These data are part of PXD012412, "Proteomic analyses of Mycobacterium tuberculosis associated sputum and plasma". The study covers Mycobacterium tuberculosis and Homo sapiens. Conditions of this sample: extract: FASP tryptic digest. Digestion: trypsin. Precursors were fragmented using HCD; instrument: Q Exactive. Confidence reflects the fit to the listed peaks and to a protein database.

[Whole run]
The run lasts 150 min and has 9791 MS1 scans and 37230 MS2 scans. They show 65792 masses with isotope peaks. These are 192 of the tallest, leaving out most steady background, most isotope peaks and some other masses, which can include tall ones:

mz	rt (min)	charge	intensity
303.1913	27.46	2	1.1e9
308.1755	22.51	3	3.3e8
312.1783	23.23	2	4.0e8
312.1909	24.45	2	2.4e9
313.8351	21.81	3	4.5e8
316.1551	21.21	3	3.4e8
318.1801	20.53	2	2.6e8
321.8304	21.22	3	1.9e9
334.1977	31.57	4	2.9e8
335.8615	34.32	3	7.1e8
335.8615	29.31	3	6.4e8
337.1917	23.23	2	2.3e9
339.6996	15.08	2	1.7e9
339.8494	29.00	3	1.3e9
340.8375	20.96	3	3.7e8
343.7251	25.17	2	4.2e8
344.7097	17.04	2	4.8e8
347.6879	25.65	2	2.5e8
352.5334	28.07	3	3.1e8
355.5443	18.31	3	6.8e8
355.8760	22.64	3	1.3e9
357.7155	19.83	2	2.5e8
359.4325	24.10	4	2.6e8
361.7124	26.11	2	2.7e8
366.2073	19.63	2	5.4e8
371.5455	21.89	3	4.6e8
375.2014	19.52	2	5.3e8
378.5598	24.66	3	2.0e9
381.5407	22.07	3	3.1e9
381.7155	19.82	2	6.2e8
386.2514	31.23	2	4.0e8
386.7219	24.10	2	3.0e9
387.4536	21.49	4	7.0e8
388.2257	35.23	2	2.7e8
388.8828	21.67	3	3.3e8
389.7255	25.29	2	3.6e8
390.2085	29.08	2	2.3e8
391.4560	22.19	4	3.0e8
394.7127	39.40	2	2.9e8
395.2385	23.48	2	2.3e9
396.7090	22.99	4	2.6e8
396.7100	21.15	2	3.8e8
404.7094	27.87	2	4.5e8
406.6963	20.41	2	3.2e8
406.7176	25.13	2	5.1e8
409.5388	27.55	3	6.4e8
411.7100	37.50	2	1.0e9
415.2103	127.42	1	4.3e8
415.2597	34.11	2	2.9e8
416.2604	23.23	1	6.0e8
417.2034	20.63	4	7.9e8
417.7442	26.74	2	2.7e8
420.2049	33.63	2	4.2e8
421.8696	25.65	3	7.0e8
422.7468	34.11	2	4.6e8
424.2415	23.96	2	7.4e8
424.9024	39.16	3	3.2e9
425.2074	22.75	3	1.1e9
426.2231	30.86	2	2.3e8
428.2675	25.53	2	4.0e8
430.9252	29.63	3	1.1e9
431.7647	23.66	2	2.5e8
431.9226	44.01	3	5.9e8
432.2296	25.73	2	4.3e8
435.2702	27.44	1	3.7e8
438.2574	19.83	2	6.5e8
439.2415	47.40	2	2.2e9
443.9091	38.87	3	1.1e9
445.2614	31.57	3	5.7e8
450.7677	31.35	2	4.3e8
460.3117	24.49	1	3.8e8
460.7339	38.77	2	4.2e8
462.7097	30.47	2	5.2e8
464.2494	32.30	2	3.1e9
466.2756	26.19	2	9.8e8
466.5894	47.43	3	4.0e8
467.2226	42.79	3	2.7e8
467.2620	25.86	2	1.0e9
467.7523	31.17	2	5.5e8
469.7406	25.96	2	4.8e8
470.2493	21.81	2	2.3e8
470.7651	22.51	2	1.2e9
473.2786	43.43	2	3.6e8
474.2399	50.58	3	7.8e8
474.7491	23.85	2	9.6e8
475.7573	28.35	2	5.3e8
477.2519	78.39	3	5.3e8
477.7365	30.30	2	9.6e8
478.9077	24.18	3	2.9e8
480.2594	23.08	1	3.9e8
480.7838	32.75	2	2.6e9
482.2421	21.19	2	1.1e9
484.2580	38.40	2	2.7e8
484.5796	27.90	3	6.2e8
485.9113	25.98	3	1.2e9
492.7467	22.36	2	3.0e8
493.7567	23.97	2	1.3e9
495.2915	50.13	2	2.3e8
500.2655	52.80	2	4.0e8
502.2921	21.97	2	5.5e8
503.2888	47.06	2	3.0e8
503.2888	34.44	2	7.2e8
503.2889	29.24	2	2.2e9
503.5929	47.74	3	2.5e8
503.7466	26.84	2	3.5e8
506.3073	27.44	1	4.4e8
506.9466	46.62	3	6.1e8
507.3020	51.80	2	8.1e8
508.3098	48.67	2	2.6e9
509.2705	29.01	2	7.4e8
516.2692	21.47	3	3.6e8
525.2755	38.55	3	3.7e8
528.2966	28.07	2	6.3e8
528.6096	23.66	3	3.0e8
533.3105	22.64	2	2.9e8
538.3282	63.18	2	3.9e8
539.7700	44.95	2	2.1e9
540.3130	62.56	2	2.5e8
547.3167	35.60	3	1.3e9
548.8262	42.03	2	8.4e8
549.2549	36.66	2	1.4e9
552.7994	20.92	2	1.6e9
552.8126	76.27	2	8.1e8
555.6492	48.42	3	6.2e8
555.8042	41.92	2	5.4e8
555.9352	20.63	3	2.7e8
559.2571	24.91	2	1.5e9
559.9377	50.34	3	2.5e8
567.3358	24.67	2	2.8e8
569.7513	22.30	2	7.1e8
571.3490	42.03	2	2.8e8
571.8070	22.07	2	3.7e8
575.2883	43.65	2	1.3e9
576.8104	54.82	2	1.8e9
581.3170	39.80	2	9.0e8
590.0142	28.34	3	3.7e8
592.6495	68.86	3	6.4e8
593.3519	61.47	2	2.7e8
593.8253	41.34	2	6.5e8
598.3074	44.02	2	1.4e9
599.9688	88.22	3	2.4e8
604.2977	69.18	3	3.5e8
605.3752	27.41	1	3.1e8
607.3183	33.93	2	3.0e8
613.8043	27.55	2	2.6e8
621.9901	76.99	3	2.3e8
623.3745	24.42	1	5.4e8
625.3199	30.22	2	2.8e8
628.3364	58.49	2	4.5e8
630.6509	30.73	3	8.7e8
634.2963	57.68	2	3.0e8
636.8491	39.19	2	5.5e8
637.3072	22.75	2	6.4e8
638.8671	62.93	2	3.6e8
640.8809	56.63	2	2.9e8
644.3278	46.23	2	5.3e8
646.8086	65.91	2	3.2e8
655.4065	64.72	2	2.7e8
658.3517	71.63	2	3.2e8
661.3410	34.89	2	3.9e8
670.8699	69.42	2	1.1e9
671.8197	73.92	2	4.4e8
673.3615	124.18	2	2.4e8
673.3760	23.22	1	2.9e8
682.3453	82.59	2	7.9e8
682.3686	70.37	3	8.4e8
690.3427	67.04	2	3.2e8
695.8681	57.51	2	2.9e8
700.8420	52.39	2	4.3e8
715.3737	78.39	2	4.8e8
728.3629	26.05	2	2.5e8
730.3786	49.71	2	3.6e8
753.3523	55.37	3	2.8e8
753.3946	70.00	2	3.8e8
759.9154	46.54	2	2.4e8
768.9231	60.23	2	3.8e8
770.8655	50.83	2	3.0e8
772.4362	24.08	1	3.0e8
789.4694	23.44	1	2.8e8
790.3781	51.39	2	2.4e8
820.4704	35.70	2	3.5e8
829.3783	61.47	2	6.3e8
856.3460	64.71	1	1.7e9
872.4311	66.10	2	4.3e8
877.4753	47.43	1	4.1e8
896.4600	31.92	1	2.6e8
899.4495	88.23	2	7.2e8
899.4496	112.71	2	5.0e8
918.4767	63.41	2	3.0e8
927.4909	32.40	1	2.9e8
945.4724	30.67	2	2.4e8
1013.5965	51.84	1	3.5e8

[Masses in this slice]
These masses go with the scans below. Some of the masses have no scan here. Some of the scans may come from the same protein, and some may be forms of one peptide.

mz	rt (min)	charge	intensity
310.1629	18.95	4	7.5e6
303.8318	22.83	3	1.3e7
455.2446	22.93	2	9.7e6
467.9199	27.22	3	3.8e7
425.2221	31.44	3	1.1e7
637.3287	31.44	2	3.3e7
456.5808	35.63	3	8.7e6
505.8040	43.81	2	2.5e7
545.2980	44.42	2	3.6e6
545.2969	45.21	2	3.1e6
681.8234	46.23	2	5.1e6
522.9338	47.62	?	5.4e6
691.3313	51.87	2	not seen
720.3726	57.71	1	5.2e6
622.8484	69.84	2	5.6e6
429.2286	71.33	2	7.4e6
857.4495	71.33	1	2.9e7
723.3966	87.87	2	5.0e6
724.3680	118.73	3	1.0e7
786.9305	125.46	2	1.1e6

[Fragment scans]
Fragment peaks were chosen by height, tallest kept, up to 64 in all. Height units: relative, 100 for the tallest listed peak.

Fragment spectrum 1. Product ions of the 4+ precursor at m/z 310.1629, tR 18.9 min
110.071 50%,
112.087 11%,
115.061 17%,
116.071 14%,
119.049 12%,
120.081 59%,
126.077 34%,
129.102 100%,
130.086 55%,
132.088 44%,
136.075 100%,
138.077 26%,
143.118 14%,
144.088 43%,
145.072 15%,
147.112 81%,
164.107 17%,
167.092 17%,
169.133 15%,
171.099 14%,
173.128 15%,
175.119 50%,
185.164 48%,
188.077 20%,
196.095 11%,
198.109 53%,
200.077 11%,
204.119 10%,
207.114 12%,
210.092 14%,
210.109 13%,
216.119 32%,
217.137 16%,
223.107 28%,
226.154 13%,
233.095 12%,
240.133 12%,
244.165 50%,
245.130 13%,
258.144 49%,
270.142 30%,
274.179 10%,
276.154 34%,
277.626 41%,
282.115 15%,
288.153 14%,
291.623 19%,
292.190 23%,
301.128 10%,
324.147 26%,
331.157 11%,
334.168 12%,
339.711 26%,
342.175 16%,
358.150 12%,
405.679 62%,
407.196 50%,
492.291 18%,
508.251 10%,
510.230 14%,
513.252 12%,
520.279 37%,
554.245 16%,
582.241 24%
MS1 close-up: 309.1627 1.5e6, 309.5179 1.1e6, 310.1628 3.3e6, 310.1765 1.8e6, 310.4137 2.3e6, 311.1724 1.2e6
Peak assignments: 147.112: y1 +K; 244.165: y2 +P; 270.142: b6+++; 129.102: y1-H2O; 130.086: y1-NH3; 226.154: y2-H2O; 510.230: internal SH[Carbamidomethyl]ID; 582.241: internal YHSH[Carbamidomethyl]; 110.071: imm H; 136.075: imm Y
Suggested sequence: IYHSH[Carbamidomethyl]IDAPK (very weak) / [Carbamidomethyl]-IYHSHIDAPK (very weak) / IYH[Carbamidomethyl]SHIDAPK (very weak)
The doubt is over which residue is modified.
From: Ceruloplasmin (CP, P00450), if the peptide is right

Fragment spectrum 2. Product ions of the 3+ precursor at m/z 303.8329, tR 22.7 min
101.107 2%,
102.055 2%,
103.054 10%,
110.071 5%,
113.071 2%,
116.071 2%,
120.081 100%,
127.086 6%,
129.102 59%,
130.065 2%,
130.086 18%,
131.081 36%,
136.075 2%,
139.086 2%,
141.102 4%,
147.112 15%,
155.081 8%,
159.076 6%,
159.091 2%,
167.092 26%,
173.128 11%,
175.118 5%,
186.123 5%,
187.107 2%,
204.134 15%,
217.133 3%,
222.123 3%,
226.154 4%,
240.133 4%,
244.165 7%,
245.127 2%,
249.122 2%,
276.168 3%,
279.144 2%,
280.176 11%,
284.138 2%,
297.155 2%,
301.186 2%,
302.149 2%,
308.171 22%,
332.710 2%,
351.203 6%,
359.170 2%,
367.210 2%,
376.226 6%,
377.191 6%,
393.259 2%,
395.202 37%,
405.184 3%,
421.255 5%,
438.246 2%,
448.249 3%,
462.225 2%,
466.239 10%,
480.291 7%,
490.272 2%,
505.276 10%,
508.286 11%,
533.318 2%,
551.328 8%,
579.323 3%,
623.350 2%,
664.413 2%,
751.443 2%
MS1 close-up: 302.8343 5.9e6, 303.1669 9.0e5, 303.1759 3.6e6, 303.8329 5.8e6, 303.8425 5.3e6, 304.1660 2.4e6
Peak assignments: 147.112: y1 +K; 204.134: y2 +G; 351.203: y3 +F; 505.276: y5 +GP; 129.102: y1-H2O; 130.086: y1-NH3; 186.123: y2-H2O; 187.107: y2-NH3; 249.122: a2; 302.149: internal GPF; 359.170: internal GPFG; 101.107: imm K; 102.055: imm E; 120.081: imm F
Suggested sequence: FEKGPFGK (very strong)
From: Integrin beta-2 (ITGB2, P05107)

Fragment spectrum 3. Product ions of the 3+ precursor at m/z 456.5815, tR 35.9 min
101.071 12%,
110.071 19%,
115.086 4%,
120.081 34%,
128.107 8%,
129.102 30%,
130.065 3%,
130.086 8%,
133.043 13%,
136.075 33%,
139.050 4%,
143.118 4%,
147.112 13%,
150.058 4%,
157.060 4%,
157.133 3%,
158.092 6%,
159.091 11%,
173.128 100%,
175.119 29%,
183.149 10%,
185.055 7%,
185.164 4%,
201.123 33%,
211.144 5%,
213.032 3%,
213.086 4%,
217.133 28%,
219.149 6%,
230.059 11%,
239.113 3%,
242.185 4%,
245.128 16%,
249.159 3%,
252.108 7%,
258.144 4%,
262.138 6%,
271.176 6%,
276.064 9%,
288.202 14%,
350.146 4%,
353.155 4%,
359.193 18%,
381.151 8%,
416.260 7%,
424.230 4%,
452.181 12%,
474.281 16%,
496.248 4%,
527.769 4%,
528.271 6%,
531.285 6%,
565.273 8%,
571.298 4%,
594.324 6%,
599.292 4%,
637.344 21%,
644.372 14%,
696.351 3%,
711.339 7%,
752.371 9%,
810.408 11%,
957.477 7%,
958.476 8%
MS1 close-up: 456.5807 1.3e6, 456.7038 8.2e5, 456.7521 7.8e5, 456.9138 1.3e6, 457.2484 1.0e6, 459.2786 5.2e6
Peak assignments: 147.112: y1 +K; 262.138: y2 +D; 359.193: y3 +P; 496.248: y4 +H; 711.339: y6 +NT; 810.408: y7 +V; 957.477: y8 +F; 527.769: y9++ +P; 201.123: b2 +TV; 129.102: y1-H2O; 130.086: y1-NH3; 173.128: a2; 350.146: internal HPD; 353.155: internal NTH; 110.071: imm H; 120.081: imm F; 528.271: y9++ 13C; 958.476: y8 13C
Suggested sequence: TVLPFVNTHPDK (very strong)
From: Integrin beta-2 (ITGB2, P05107)

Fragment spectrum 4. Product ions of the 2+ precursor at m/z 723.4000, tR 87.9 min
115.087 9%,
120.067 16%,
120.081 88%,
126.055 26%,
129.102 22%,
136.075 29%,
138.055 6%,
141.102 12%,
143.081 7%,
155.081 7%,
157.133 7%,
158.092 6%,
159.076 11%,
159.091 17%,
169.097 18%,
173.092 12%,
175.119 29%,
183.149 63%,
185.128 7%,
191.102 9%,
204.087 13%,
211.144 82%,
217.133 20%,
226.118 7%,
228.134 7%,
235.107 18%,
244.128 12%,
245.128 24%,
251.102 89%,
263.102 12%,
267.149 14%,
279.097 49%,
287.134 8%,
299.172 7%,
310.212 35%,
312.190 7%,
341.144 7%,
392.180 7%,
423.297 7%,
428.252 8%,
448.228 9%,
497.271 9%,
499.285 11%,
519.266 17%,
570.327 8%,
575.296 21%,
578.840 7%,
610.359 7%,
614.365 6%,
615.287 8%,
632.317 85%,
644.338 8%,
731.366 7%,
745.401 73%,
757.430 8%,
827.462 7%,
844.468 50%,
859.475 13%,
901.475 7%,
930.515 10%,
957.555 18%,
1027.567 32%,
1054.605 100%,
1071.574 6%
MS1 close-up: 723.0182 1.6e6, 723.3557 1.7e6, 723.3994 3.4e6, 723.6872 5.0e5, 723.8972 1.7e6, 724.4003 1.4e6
Peak assignments: 175.119: y1 +R; 575.296: y5; 632.317: y6 +G; 745.401: y7 +L; 844.468: y8 +V; 957.555: y9 +L; 1054.605: y10 +P; 279.097: b2 +DY; 392.180: b3 +L; 158.092: y1-NH3; 615.287: y6-NH3; 251.102: a2; 155.081: internal GP; 173.092: internal TA; 183.149: internal LP-CO; 211.144: internal LP; 310.212: internal PLV; 423.297: internal LPLV; 136.075: imm Y
Suggested sequence: DYLPLVLGPTAMR (strong)
From: Myeloperoxidase (MPO, P05164)

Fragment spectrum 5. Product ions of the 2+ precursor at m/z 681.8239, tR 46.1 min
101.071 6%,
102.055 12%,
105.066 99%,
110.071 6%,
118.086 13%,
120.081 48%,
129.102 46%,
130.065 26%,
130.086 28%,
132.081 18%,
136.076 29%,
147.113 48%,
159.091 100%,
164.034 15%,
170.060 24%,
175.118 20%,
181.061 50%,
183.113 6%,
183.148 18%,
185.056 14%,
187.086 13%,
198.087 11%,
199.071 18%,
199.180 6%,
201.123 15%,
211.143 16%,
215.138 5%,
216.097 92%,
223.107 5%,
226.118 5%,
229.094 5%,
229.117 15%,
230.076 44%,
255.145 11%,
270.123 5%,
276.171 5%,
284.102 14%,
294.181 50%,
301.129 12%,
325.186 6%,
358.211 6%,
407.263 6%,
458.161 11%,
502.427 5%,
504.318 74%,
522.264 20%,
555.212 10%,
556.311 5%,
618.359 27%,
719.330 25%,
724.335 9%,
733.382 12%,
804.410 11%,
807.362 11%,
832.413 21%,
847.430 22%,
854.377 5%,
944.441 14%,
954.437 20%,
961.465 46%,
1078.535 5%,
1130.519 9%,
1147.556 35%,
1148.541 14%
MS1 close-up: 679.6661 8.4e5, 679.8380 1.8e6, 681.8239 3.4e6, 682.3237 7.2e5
Peak assignments: 147.113: y1 +K; 294.181: y2 +F; 407.263: y3 +L; 504.318: y4 +P; 618.359: y5 +N; 733.382: y6 +D; 847.430: y7 +N; 961.465: y8 +N; 1147.556: y9 +W; 216.097: b2 +SQ; 129.102: y1-H2O; 130.086: y1-NH3; 276.171: y2-H2O; 944.441: y8-NH3; 1130.519: y9-NH3; 198.087: b2-H2O; 199.071: b2-NH3; 183.148: internal PL-CO; 211.143: internal PL; 229.094: internal NN; 230.076: internal ND; 301.129: internal WN; 325.186: internal NPL; 358.211: internal PLF; 458.161: internal NNDN; 101.071: imm Q; 120.081: imm F; 159.091: imm W
Suggested sequence: SQWNNDNPLFK (very strong)
From: Integrin beta-2 (ITGB2, P05107)

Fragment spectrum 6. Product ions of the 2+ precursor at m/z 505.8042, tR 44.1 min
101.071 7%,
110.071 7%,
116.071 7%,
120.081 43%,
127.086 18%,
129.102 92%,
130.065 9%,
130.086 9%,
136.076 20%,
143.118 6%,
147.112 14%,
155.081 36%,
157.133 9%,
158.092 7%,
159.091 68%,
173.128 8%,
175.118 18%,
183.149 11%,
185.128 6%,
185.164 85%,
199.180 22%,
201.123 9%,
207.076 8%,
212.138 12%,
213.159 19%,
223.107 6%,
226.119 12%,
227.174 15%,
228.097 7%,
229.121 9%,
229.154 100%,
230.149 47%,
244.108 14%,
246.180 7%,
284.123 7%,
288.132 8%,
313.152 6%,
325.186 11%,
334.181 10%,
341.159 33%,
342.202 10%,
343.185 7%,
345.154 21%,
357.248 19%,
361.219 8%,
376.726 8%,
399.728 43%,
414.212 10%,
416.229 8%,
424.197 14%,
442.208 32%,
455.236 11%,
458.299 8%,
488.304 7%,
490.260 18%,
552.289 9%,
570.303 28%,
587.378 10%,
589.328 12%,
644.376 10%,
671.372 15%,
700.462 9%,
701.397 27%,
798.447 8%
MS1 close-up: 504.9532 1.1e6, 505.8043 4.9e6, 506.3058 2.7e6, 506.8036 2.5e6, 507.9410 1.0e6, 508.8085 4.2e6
Peak assignments: 229.154: y2 +PI; 357.248: y3 +K; 458.299: y4 +T; 644.376: y5 +W; 701.397: y6 +G; 798.447: y7 +P; 399.728: y7++; 213.159: b2 +LV; 185.164: a2; 341.159: internal PGW; 345.154: internal GWT; 416.229: internal WTK; 442.208: internal PGWT; 570.303: internal PGWTK; 159.091: imm W
Suggested sequence: LVPGWTKPI (very strong)
From: Isocitrate dehydrogenase [NADP], mitochondrial (IDH2, P48735) (or a close relative)

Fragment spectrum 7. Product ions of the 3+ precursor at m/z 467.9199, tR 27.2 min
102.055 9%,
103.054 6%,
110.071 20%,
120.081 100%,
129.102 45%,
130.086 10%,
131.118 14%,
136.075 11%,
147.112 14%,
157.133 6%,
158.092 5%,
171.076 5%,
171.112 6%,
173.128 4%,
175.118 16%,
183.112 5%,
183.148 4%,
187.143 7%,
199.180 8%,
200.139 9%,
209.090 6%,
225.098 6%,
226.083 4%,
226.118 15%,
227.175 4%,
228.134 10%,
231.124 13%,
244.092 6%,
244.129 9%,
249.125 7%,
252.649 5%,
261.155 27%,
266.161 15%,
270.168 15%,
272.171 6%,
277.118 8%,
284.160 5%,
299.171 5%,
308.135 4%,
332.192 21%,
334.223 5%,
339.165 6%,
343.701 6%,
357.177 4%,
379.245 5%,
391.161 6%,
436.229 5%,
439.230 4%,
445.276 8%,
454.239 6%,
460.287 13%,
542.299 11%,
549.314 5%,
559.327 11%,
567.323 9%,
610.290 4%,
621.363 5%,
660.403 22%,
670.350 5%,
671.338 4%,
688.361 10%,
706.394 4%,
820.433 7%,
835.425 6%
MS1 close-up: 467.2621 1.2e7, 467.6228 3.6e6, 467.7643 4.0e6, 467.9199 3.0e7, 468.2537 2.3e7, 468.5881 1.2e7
Peak assignments: 147.112: y1 +K; 261.155: y2 +N; 332.192: y3 +A; 445.276: y4 +L; 688.361: y6 +EN; 835.425: y7 +F; 266.161: b2 +KH; 454.239: b4 +ST; 567.323: b5 +I; 129.102: y1-H2O; 130.086: y1-NH3; 244.129: y2-NH3; 670.350: y6-H2O; 671.338: y6-NH3; 436.229: b4-H2O; 549.314: b5-H2O; 200.139: internal NL-CO; 225.098: internal HS; 226.083: internal EN-H2O; 228.134: internal NL; 244.092: internal EN; 249.125: internal FE-CO; 277.118: internal FE; 299.171: internal NLA; 339.165: internal ENL-H2O; 357.177: internal ENL; 391.161: internal FEN; 439.230: internal HSTI; 102.055: imm E; 110.071: imm H; 120.081: imm F
Suggested sequence: KHSTIFENLANK (very strong)
From: Serotransferrin (TF, P02787)

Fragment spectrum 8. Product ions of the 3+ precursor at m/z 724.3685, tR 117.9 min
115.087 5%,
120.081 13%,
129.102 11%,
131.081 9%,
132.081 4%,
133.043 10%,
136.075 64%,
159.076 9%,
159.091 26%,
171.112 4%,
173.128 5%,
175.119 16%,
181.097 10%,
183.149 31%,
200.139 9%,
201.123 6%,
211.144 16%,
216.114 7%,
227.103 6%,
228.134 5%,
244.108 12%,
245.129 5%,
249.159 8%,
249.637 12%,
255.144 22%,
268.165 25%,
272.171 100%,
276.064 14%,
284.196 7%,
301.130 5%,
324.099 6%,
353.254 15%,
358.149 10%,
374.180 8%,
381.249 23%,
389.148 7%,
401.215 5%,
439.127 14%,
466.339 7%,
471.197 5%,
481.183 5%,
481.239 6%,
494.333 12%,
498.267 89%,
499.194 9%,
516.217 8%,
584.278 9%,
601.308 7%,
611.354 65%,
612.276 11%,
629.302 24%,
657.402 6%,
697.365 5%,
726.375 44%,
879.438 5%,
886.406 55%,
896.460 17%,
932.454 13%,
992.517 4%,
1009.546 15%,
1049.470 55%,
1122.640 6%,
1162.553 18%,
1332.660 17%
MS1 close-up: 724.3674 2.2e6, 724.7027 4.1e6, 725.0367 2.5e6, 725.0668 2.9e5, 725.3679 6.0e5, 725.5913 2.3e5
Peak assignments: 175.119: y1 +R; 272.171: y2 +P; 401.215: y3 +E; 498.267: y4 +P; 249.637: y4++; 611.354: y5 +L; 726.375: y6 +D; 886.406: y7 +C[Carbamidomethyl]; 1049.470: y8 +Y; 1162.553: y9 +L; 1332.660: y11 +GL; 159.076: b2 +SA; 516.217: b5 +GWN; 629.302: b6 +I; 896.460: b9 +PIG; 1009.546: b10 +L; 255.144: y2-NH3; 481.239: y4-NH3; 499.194: b5-NH3; 612.276: b6-NH3; 879.438: b9-NH3; 992.517: b10-NH3; 131.081: a2; 601.308: a6; 171.112: internal IG; 183.149: internal IP-CO; 200.139: internal NI-CO; 211.144: internal IP; 216.114: internal GW-CO; 227.103: internal PE; 228.134: internal NI; 244.108: internal GW; 268.165: internal PIG; 276.064: internal C[Carbamidomethyl]D; 284.196: internal IGL; 301.130: internal WN; 324.099: internal YC[Carbamidomethyl]; 358.149: internal GWN; 381.249: internal IPIG; 389.148: internal C[Carbamidomethyl]DL; 439.127: internal YC[Carbamidomethyl]D; 494.333: internal PIGLL; 133.043: imm C(cam); 136.075: imm Y; 159.091: imm W
Suggested sequence: SAGWNIPIGLLYC[Carbamidomethyl]DLPEPR (very strong)
From: Serotransferrin (TF, P02787)

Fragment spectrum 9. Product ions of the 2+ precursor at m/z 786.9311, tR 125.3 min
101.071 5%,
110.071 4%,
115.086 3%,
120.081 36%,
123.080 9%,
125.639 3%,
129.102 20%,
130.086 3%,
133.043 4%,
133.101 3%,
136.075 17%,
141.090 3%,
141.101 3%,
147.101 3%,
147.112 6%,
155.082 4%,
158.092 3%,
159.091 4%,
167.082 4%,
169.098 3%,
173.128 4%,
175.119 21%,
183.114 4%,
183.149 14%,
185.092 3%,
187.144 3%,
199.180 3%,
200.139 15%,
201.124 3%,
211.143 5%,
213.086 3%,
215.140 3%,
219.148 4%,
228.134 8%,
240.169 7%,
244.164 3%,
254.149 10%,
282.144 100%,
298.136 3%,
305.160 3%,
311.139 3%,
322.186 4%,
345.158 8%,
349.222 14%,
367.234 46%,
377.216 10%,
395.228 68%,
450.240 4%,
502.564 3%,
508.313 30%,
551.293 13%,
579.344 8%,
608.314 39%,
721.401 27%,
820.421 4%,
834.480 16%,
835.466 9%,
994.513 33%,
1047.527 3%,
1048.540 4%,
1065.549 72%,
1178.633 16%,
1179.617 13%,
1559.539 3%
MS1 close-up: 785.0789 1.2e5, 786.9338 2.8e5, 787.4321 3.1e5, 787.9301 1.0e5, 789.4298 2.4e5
Peak assignments: 175.119: y1 +R; 994.513: y9; 1065.549: y10 +A; 282.144: b3 +[Gln->pyro-Glu]-QAV; 395.228: b4 +I; 508.313: b5 +L; 579.344: b6 +A; 1178.633: b12; 158.092: y1-NH3; 1047.527: y10-H2O; 377.216: b4-H2O; 155.082: a2; 254.149: a3; 367.234: a4; 101.071: imm Q; 136.075: imm Y
Suggested sequence: [Gln->pyro-Glu]-QAVILASGLDARGYR (moderate)
From: Putative S-adenosyl-L-methionine-dependent methyltransferase Rv3787c (Rv3787c, P9WFH3, Mycobacterium tuberculosis), if the peptide is right

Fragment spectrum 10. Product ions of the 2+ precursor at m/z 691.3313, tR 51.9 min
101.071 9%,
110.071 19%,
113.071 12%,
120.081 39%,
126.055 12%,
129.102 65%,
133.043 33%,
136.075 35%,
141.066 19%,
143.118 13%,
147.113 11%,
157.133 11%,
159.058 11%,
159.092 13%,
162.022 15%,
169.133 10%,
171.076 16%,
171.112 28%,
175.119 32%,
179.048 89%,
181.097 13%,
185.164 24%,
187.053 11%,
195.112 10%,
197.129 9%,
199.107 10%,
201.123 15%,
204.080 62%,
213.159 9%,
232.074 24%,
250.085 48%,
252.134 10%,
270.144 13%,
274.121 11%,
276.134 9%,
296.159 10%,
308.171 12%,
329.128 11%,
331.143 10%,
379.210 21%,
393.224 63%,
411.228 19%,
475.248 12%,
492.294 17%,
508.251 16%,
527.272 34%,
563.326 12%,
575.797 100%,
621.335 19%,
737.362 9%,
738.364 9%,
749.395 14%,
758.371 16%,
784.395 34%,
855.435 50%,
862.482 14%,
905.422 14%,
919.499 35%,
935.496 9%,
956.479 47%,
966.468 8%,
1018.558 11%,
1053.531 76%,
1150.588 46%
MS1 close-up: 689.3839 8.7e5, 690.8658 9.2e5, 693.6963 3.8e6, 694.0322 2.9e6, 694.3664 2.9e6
Peak assignments: 175.119: y1 +R; 393.224: y3 +FA; 508.251: y4 +D; 621.335: y5 +I; 784.395: y6 +Y; 855.435: y7 +A; 956.479: y8 +T; 1053.531: y9 +P; 527.272: y9++; 1150.588: y10 +P; 575.797: y10++; 232.074: b2 +C[Carbamidomethyl]A; 329.128: b3 +P; 133.043: a1; 204.080: a2; 171.112: internal PT-CO; 181.097: internal PT-H2O; 195.112: internal PP; 199.107: internal PT; 252.134: internal PTA-H2O; 270.144: internal PTA; 296.159: internal PPT; 120.081: imm F; 136.075: imm Y
Suggested sequence: C[Carbamidomethyl]APPTAYIDFAR (very strong)
From: Triosephosphate isomerase (TPI1, P60174)

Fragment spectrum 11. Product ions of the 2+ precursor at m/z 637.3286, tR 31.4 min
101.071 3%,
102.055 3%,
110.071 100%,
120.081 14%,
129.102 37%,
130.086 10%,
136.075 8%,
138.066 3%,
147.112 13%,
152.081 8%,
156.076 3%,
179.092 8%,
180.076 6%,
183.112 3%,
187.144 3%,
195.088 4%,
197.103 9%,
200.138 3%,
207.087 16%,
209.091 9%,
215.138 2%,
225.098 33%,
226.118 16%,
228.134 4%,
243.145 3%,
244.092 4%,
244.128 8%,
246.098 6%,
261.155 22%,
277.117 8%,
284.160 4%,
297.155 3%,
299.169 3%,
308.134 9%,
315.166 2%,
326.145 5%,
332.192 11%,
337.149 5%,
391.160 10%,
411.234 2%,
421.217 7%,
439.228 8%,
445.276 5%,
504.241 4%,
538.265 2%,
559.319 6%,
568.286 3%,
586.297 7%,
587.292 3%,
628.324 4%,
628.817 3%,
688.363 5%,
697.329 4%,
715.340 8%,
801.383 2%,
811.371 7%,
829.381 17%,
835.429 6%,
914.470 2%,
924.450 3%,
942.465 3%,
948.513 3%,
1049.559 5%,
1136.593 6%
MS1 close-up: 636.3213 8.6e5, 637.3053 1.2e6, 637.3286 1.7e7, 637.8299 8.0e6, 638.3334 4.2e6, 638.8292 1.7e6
Relative to scan 7, the neutral mass is about 128.10 Da lighter. The peaks in common include scan 7's y1, y2, y3, y4, y6 and y7. Shifted by that mass: that scan's b4 to 326.145 (b3 here), b5 to 439.228 (b4 here).
Peak assignments: 147.112: y1 +K; 261.155: y2 +N; 332.192: y3 +A; 445.276: y4 +L; 559.319: y5 +N; 688.363: y6 +E; 835.429: y7 +F; 948.513: y8 +I; 1049.559: y9 +T; 1136.593: y10 +S; 225.098: b2 +HS; 326.145: b3 +T; 439.228: b4 +I; 586.297: b5 +F; 715.340: b6 +E; 829.381: b7 +N; 942.465: b8 +L; 129.102: y1-H2O; 130.086: y1-NH3; 243.145: y2-H2O; 244.128: y2-NH3; 315.166: y3-NH3; 207.087: b2-H2O; 308.134: b3-H2O; 421.217: b4-H2O; 568.286: b5-H2O; 697.329: b6-H2O; 811.371: b7-H2O; 924.450: b8-H2O; 197.103: a2; 411.234: a4; 801.383: a7; 914.470: a8; 628.324: prec-H2O++; 628.817: prec-NH3++; 187.144: internal TI-CO; 200.138: internal NL-CO; 215.138: internal TI; 228.134: internal NL; 244.092: internal EN; 277.117: internal FE; 299.169: internal NLA; 391.160: internal FEN; 504.241: internal IFEN; 102.055: imm E; 110.071: imm H; 120.081: imm F
Suggested sequence: HSTIFENLANK (very strong)
From: Serotransferrin (TF, P02787)

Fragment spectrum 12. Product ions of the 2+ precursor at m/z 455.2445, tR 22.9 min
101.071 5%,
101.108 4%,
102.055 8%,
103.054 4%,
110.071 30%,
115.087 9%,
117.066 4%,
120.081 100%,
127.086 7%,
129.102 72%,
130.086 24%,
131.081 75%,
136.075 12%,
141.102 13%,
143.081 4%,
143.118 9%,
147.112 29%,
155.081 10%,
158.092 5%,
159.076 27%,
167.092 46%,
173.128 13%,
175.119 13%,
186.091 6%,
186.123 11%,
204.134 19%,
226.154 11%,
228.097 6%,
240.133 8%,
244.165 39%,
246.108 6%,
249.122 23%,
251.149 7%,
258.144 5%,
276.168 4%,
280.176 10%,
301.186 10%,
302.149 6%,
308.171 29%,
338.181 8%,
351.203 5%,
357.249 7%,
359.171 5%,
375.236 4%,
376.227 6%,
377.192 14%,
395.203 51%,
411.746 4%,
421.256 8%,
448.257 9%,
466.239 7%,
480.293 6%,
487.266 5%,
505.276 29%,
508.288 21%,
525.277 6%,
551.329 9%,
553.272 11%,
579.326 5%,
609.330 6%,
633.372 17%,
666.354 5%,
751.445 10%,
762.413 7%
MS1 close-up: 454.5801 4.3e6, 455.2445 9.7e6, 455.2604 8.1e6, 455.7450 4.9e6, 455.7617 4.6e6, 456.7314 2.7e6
The same neutral mass as scan 2, in a different charge state and at about the same time. The peaks in common include that scan's y1, y2, y3 and y5.
Peak assignments: 147.112: y1 +K; 204.134: y2 +G; 351.203: y3 +F; 448.257: y4 +P; 505.276: y5 +G; 633.372: y6 +K; 762.413: y7 +E; 129.102: y1-H2O; 130.086: y1-NH3; 186.123: y2-H2O; 249.122: a2; 302.149: internal GPF; 359.171: internal GPFG; 101.108: imm K; 102.055: imm E; 120.081: imm F
Suggested sequence: FEKGPFGK (very strong)
From: Integrin beta-2 (ITGB2, P05107)

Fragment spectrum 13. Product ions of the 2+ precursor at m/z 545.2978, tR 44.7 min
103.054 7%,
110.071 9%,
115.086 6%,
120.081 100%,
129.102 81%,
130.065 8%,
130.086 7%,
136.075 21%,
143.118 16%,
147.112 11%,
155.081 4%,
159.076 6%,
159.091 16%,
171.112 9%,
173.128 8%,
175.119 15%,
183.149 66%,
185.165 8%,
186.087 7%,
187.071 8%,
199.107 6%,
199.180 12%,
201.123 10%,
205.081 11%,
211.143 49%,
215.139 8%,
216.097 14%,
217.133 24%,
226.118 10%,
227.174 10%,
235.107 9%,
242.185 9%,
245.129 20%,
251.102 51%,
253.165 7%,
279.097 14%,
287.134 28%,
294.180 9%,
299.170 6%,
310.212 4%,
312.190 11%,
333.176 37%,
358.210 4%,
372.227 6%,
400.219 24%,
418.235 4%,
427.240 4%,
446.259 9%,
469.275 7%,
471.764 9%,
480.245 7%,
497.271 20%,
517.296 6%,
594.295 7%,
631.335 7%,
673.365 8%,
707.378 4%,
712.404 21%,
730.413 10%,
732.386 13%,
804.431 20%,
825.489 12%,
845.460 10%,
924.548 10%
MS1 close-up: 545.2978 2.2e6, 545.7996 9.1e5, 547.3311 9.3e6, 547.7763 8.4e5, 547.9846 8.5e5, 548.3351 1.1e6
Peak assignments: 205.081: y2 +DA; 333.176: y3 +K; 446.259: y4 +I; 517.296: y5 +A; 631.335: y6 +N; 732.386: y7 +T; 471.764: y9++ +PL; 245.129: b2 +FP; 358.210: b3 +L; 187.071: y2-H2O; 217.133: a2; 287.134: internal TNA; 294.180: internal PLT-H2O; 299.170: internal NAI; 312.190: internal PLT; 400.219: internal LTNA; 497.271: internal PLTNA; 120.081: imm F
Suggested sequence: FPLTNAIKDA (very strong)
From: Chitinase-3-like protein 1 (CHI3L1, P36222)

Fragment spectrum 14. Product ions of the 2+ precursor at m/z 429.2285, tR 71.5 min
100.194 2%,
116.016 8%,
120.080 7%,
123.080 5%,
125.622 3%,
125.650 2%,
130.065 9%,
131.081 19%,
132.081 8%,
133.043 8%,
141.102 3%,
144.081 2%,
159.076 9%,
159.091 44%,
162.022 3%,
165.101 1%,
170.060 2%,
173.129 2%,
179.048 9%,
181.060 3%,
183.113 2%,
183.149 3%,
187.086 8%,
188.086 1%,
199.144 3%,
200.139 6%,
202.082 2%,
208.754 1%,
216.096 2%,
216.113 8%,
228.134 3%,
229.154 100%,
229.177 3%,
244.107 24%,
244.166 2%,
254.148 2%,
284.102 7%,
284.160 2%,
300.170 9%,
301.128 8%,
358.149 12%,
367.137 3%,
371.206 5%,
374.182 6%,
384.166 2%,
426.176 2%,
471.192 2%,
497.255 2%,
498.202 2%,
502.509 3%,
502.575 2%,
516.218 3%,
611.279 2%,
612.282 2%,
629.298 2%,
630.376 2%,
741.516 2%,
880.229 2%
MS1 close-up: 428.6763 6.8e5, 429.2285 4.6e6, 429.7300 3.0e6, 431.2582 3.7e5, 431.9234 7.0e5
Compared with scan 8, this peptide measures about 1313.64 Da lighter. The peaks in common include that scan's b2, b5 and b6.
Peak assignments: 229.154: y2 +PI; 159.076: b2 +SA; 216.096: b3 +G; 516.218: b5 +WN; 629.298: b6 +I; 384.166: b4-H2O; 498.202: b5-H2O; 612.282: b6-NH3; 131.081: a2; 200.139: internal NI-CO; 216.113: internal GW-CO; 228.134: internal NI; 244.107: internal GW; 301.128: internal WN; 358.149: internal GWN; 159.091: imm W
Suggested sequence: SAGWNIPI (strong)
From: Serotransferrin (TF, P02787)

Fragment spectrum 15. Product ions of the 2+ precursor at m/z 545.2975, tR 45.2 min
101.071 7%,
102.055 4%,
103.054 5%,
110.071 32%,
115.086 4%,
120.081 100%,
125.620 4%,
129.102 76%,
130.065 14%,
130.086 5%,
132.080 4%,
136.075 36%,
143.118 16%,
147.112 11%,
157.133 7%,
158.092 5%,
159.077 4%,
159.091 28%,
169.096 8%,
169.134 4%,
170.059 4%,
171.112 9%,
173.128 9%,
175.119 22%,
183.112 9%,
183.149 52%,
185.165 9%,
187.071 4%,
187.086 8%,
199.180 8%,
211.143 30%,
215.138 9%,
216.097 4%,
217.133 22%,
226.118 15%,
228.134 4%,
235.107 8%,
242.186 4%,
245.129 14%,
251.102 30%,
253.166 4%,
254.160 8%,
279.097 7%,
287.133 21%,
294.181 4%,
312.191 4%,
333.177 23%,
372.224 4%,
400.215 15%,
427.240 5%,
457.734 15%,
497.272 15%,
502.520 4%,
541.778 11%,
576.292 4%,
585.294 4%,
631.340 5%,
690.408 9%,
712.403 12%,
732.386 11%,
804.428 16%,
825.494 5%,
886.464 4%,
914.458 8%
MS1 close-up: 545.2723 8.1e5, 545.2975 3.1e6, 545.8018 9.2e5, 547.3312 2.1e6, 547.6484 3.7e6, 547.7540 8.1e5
The same precursor as scan 13. Recurring here: that scan's b2, y3, y6 and y7.
Peak assignments: 333.177: y3 +KDA; 631.340: y6 +NAI; 732.386: y7 +T; 245.129: b2 +FP; 187.071: y2-H2O; 217.133: a2; 287.133: internal TNA; 294.181: internal PLT-H2O; 312.191: internal PLT; 497.272: internal PLTNA; 120.081: imm F
Suggested sequence: FPLTNAIKDA (moderate)
From: Chitinase-3-like protein 1 (CHI3L1, P36222), if the peptide is right

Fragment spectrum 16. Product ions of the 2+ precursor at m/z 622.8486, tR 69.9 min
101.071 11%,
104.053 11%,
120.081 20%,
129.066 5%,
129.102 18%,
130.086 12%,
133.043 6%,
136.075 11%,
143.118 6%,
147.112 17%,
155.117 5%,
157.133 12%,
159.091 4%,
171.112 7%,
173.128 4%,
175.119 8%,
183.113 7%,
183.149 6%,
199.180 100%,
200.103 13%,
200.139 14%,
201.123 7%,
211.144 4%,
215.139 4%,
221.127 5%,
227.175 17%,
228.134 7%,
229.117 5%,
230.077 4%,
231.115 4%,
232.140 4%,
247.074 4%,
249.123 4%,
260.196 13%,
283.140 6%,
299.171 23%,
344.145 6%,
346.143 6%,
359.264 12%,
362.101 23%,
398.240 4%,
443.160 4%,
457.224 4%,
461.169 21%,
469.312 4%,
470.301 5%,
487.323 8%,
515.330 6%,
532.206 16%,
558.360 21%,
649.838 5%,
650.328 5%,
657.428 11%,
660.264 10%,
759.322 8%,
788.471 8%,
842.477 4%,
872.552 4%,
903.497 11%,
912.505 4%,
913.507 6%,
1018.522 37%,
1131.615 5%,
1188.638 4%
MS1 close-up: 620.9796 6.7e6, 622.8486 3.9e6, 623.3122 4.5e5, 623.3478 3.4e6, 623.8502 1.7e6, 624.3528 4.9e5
Peak assignments: 147.112: y1 +K; 260.196: y2 +L; 359.264: y3 +V; 487.323: y4 +Q; 558.360: y5 +A; 657.428: y6 +V; 788.471: y7 +M; 903.497: y8 +D; 1018.522: y9 +D; 1131.615: y10 +I; 227.175: b2 +LI; 457.224: b4 +DD; 129.102: y1-H2O; 130.086: y1-NH3; 469.312: y4-H2O; 470.301: y4-NH3; 199.180: a2; 143.118: internal VA-CO; 171.112: internal VA; 200.103: internal AQ; 200.139: internal QV-CO; 201.123: internal ID-CO; 228.134: internal QV; 229.117: internal ID; 231.115: internal MV; 247.074: internal DM; 299.171: internal VAQ; 344.145: internal IDD; 346.143: internal DMV; 362.101: internal DDM; 398.240: internal VAQV; 461.169: internal DDMV; 101.071: imm Q; 104.053: imm M
Suggested sequence: LIDDMVAQVLK (very strong)
From: Isocitrate dehydrogenase [NADP], mitochondrial (IDH2, P48735)

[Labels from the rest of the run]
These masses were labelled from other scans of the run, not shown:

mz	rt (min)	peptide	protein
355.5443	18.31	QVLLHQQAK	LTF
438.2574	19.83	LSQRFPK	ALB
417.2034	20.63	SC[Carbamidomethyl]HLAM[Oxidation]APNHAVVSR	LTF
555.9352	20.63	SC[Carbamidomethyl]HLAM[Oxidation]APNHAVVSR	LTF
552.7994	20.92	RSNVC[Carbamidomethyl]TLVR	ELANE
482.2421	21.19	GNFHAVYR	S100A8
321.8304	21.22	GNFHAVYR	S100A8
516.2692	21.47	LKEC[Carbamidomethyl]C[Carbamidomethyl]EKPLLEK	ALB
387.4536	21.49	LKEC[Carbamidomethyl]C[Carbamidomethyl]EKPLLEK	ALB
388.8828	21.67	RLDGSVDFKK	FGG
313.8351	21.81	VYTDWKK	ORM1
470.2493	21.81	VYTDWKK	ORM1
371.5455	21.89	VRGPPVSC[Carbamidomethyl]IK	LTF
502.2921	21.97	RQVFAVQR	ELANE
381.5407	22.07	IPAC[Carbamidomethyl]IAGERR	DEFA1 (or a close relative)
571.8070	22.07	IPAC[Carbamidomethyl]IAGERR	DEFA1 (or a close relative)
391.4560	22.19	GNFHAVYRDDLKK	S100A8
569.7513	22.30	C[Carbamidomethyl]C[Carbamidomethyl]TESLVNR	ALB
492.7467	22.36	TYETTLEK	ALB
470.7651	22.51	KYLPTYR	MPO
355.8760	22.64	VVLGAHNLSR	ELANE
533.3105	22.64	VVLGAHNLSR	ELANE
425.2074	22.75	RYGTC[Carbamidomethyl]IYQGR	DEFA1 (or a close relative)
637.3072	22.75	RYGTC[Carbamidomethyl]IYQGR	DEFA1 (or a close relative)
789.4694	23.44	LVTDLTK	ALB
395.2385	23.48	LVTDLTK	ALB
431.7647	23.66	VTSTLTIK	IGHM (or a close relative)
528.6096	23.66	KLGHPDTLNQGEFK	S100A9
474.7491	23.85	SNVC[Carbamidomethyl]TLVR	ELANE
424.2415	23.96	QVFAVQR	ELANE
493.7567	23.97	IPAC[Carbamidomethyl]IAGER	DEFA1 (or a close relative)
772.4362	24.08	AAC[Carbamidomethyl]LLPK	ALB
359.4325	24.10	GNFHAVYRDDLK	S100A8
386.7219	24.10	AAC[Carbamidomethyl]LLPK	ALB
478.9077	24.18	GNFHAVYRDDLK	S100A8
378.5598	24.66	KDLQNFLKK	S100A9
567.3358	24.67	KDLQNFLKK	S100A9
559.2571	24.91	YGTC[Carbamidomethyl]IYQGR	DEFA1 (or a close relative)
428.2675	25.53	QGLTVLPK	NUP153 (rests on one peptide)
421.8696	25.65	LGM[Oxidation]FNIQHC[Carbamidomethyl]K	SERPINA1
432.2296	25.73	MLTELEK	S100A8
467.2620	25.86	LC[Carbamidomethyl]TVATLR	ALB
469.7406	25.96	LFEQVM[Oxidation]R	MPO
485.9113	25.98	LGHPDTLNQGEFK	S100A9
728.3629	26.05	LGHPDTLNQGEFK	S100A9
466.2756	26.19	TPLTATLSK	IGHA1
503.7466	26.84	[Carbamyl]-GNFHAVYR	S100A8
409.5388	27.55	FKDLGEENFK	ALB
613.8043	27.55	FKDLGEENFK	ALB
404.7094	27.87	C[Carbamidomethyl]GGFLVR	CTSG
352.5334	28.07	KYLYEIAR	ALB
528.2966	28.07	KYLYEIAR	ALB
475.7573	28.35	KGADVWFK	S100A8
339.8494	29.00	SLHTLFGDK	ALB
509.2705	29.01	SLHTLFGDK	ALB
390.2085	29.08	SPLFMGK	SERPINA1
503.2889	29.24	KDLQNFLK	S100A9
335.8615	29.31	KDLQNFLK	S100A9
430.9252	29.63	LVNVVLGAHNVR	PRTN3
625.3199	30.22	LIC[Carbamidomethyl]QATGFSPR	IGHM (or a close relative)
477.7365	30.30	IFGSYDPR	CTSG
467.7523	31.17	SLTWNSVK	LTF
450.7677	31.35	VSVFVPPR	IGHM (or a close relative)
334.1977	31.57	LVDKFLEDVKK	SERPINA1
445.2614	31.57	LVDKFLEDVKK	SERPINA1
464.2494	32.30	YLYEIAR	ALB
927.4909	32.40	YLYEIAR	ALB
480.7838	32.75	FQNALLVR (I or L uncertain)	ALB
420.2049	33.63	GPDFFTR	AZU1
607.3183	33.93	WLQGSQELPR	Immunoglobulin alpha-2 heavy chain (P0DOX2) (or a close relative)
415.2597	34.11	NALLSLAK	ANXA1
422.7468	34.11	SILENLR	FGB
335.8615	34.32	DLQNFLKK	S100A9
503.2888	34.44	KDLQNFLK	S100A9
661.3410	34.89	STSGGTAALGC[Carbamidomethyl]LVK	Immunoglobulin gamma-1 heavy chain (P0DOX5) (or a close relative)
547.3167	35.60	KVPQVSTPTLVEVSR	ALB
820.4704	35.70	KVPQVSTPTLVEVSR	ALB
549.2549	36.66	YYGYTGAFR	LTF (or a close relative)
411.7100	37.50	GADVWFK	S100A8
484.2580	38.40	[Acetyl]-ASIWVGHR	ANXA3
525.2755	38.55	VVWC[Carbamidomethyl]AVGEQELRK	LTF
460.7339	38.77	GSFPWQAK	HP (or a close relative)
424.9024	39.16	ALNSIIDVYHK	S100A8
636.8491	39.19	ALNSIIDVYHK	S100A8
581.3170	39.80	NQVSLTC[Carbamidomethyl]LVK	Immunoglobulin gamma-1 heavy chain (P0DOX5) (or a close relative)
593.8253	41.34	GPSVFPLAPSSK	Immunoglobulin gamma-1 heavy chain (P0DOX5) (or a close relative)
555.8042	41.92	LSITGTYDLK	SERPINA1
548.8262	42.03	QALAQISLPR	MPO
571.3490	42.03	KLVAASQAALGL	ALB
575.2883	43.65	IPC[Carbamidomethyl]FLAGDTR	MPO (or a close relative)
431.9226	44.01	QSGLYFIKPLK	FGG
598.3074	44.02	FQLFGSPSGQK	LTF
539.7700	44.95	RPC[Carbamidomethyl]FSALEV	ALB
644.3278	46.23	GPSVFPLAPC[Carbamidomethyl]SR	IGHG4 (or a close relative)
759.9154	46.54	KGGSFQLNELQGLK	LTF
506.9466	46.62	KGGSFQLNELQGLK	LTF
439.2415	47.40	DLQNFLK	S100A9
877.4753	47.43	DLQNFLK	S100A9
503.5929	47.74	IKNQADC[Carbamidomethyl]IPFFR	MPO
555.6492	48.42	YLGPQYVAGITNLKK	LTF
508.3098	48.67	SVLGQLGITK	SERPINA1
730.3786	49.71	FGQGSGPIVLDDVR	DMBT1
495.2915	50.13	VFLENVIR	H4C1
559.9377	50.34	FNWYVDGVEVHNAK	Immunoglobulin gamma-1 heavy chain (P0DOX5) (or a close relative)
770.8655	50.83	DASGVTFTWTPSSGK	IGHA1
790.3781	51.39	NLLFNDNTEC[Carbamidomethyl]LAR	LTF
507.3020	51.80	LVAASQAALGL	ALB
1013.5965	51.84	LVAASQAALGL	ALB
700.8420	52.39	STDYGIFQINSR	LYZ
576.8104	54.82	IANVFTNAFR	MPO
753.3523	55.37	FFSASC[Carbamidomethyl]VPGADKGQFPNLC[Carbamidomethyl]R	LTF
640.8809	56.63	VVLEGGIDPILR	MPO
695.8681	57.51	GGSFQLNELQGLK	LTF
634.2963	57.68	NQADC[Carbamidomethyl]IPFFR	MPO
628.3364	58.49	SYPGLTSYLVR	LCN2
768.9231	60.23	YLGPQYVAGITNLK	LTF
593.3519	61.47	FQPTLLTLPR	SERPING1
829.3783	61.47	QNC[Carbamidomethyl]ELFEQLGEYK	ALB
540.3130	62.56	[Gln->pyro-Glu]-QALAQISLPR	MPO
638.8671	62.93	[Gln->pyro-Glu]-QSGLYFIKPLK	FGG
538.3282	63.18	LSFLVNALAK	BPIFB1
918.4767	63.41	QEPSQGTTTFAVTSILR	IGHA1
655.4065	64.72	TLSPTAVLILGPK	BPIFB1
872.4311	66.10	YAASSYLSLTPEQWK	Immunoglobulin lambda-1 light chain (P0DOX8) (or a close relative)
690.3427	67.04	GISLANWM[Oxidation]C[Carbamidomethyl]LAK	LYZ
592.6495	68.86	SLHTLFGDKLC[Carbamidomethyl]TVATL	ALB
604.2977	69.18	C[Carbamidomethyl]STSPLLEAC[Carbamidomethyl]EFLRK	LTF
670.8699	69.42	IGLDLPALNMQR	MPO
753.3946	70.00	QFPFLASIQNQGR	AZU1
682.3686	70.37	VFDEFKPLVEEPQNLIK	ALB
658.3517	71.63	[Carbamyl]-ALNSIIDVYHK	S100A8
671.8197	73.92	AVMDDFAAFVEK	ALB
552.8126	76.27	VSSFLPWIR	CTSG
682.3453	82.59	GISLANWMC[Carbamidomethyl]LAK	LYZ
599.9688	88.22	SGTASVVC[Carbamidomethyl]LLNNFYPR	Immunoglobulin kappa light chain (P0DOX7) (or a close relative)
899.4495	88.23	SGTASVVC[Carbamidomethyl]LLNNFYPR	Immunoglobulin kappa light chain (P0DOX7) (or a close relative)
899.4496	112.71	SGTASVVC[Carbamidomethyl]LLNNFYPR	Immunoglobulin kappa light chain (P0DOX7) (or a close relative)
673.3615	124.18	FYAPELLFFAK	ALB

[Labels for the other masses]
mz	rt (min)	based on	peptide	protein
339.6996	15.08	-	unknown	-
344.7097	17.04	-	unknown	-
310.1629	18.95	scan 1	IYHSH[Carbamidomethyl]IDAPK (only a guess)	CP, if the peptide is right
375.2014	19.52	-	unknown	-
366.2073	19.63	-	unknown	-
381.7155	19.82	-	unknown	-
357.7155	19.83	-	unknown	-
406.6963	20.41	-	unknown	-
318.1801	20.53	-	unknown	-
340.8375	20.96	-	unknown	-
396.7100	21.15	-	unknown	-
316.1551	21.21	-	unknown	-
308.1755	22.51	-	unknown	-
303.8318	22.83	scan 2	FEKGPFGK	ITGB2
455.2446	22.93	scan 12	FEKGPFGK	ITGB2
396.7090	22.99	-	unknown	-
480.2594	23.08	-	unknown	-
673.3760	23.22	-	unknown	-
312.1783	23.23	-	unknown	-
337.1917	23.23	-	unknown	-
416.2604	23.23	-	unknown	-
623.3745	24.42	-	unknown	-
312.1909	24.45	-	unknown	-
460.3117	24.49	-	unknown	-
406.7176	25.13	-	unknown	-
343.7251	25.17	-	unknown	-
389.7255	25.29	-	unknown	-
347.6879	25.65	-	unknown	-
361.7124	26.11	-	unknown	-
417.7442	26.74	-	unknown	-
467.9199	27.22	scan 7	KHSTIFENLANK	TF
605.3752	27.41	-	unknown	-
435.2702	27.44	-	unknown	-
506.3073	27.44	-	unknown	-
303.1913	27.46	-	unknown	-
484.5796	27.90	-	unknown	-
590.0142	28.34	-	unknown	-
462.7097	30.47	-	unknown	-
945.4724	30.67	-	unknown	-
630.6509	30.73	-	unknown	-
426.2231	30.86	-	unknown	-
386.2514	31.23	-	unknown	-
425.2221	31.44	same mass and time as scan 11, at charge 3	HSTIFENLANK	TF
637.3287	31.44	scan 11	HSTIFENLANK	TF
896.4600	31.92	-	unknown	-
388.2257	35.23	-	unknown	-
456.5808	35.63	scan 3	TVLPFVNTHPDK	ITGB2
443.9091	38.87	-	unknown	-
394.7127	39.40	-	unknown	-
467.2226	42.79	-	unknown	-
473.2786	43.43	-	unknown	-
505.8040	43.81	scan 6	LVPGWTKPI	IDH2 (or a close relative)
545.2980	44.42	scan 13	FPLTNAIKDA	CHI3L1
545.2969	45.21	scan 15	FPLTNAIKDA (uncertain)	CHI3L1, if the peptide is right
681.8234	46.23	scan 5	SQWNNDNPLFK	ITGB2
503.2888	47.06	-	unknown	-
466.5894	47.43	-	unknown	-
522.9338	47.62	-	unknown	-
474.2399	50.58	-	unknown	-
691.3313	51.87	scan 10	C[Carbamidomethyl]APPTAYIDFAR	TPI1
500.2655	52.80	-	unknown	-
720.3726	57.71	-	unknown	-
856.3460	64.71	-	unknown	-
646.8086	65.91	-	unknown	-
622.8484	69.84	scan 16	LIDDMVAQVLK	IDH2
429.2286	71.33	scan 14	SAGWNIPI	TF
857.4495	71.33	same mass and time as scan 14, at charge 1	SAGWNIPI	TF
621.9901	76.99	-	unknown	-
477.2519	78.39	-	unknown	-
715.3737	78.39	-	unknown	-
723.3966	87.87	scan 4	DYLPLVLGPTAMR	MPO
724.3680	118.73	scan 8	SAGWNIPIGLLYC[Carbamidomethyl]DLPEPR	TF
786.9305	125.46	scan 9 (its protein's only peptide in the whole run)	[Gln->pyro-Glu]-QAVILASGLDARGYR (uncertain)	Rv3787c, if the peptide is right (rests on one peptide)
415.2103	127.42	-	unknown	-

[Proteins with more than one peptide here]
- Scans 2, 3, 5 and 12: 3 peptides of Integrin beta-2 (ITGB2, P05107). These scans cover residues 175-186, 634-641 and 745-755 of its 769 residues.
- Scans 6 and 16: 2 peptides of Isocitrate dehydrogenase [NADP], mitochondrial (IDH2, P48735). These scans cover residues 160-168 and 289-299 of its 452 residues. 1 of the peptides could also come from a close relative.
- Scans 7, 8, 11 and 14: 4 peptides of Serotransferrin (TF, P02787). These scans cover residues 144-162 and 225-236 of its 698 residues.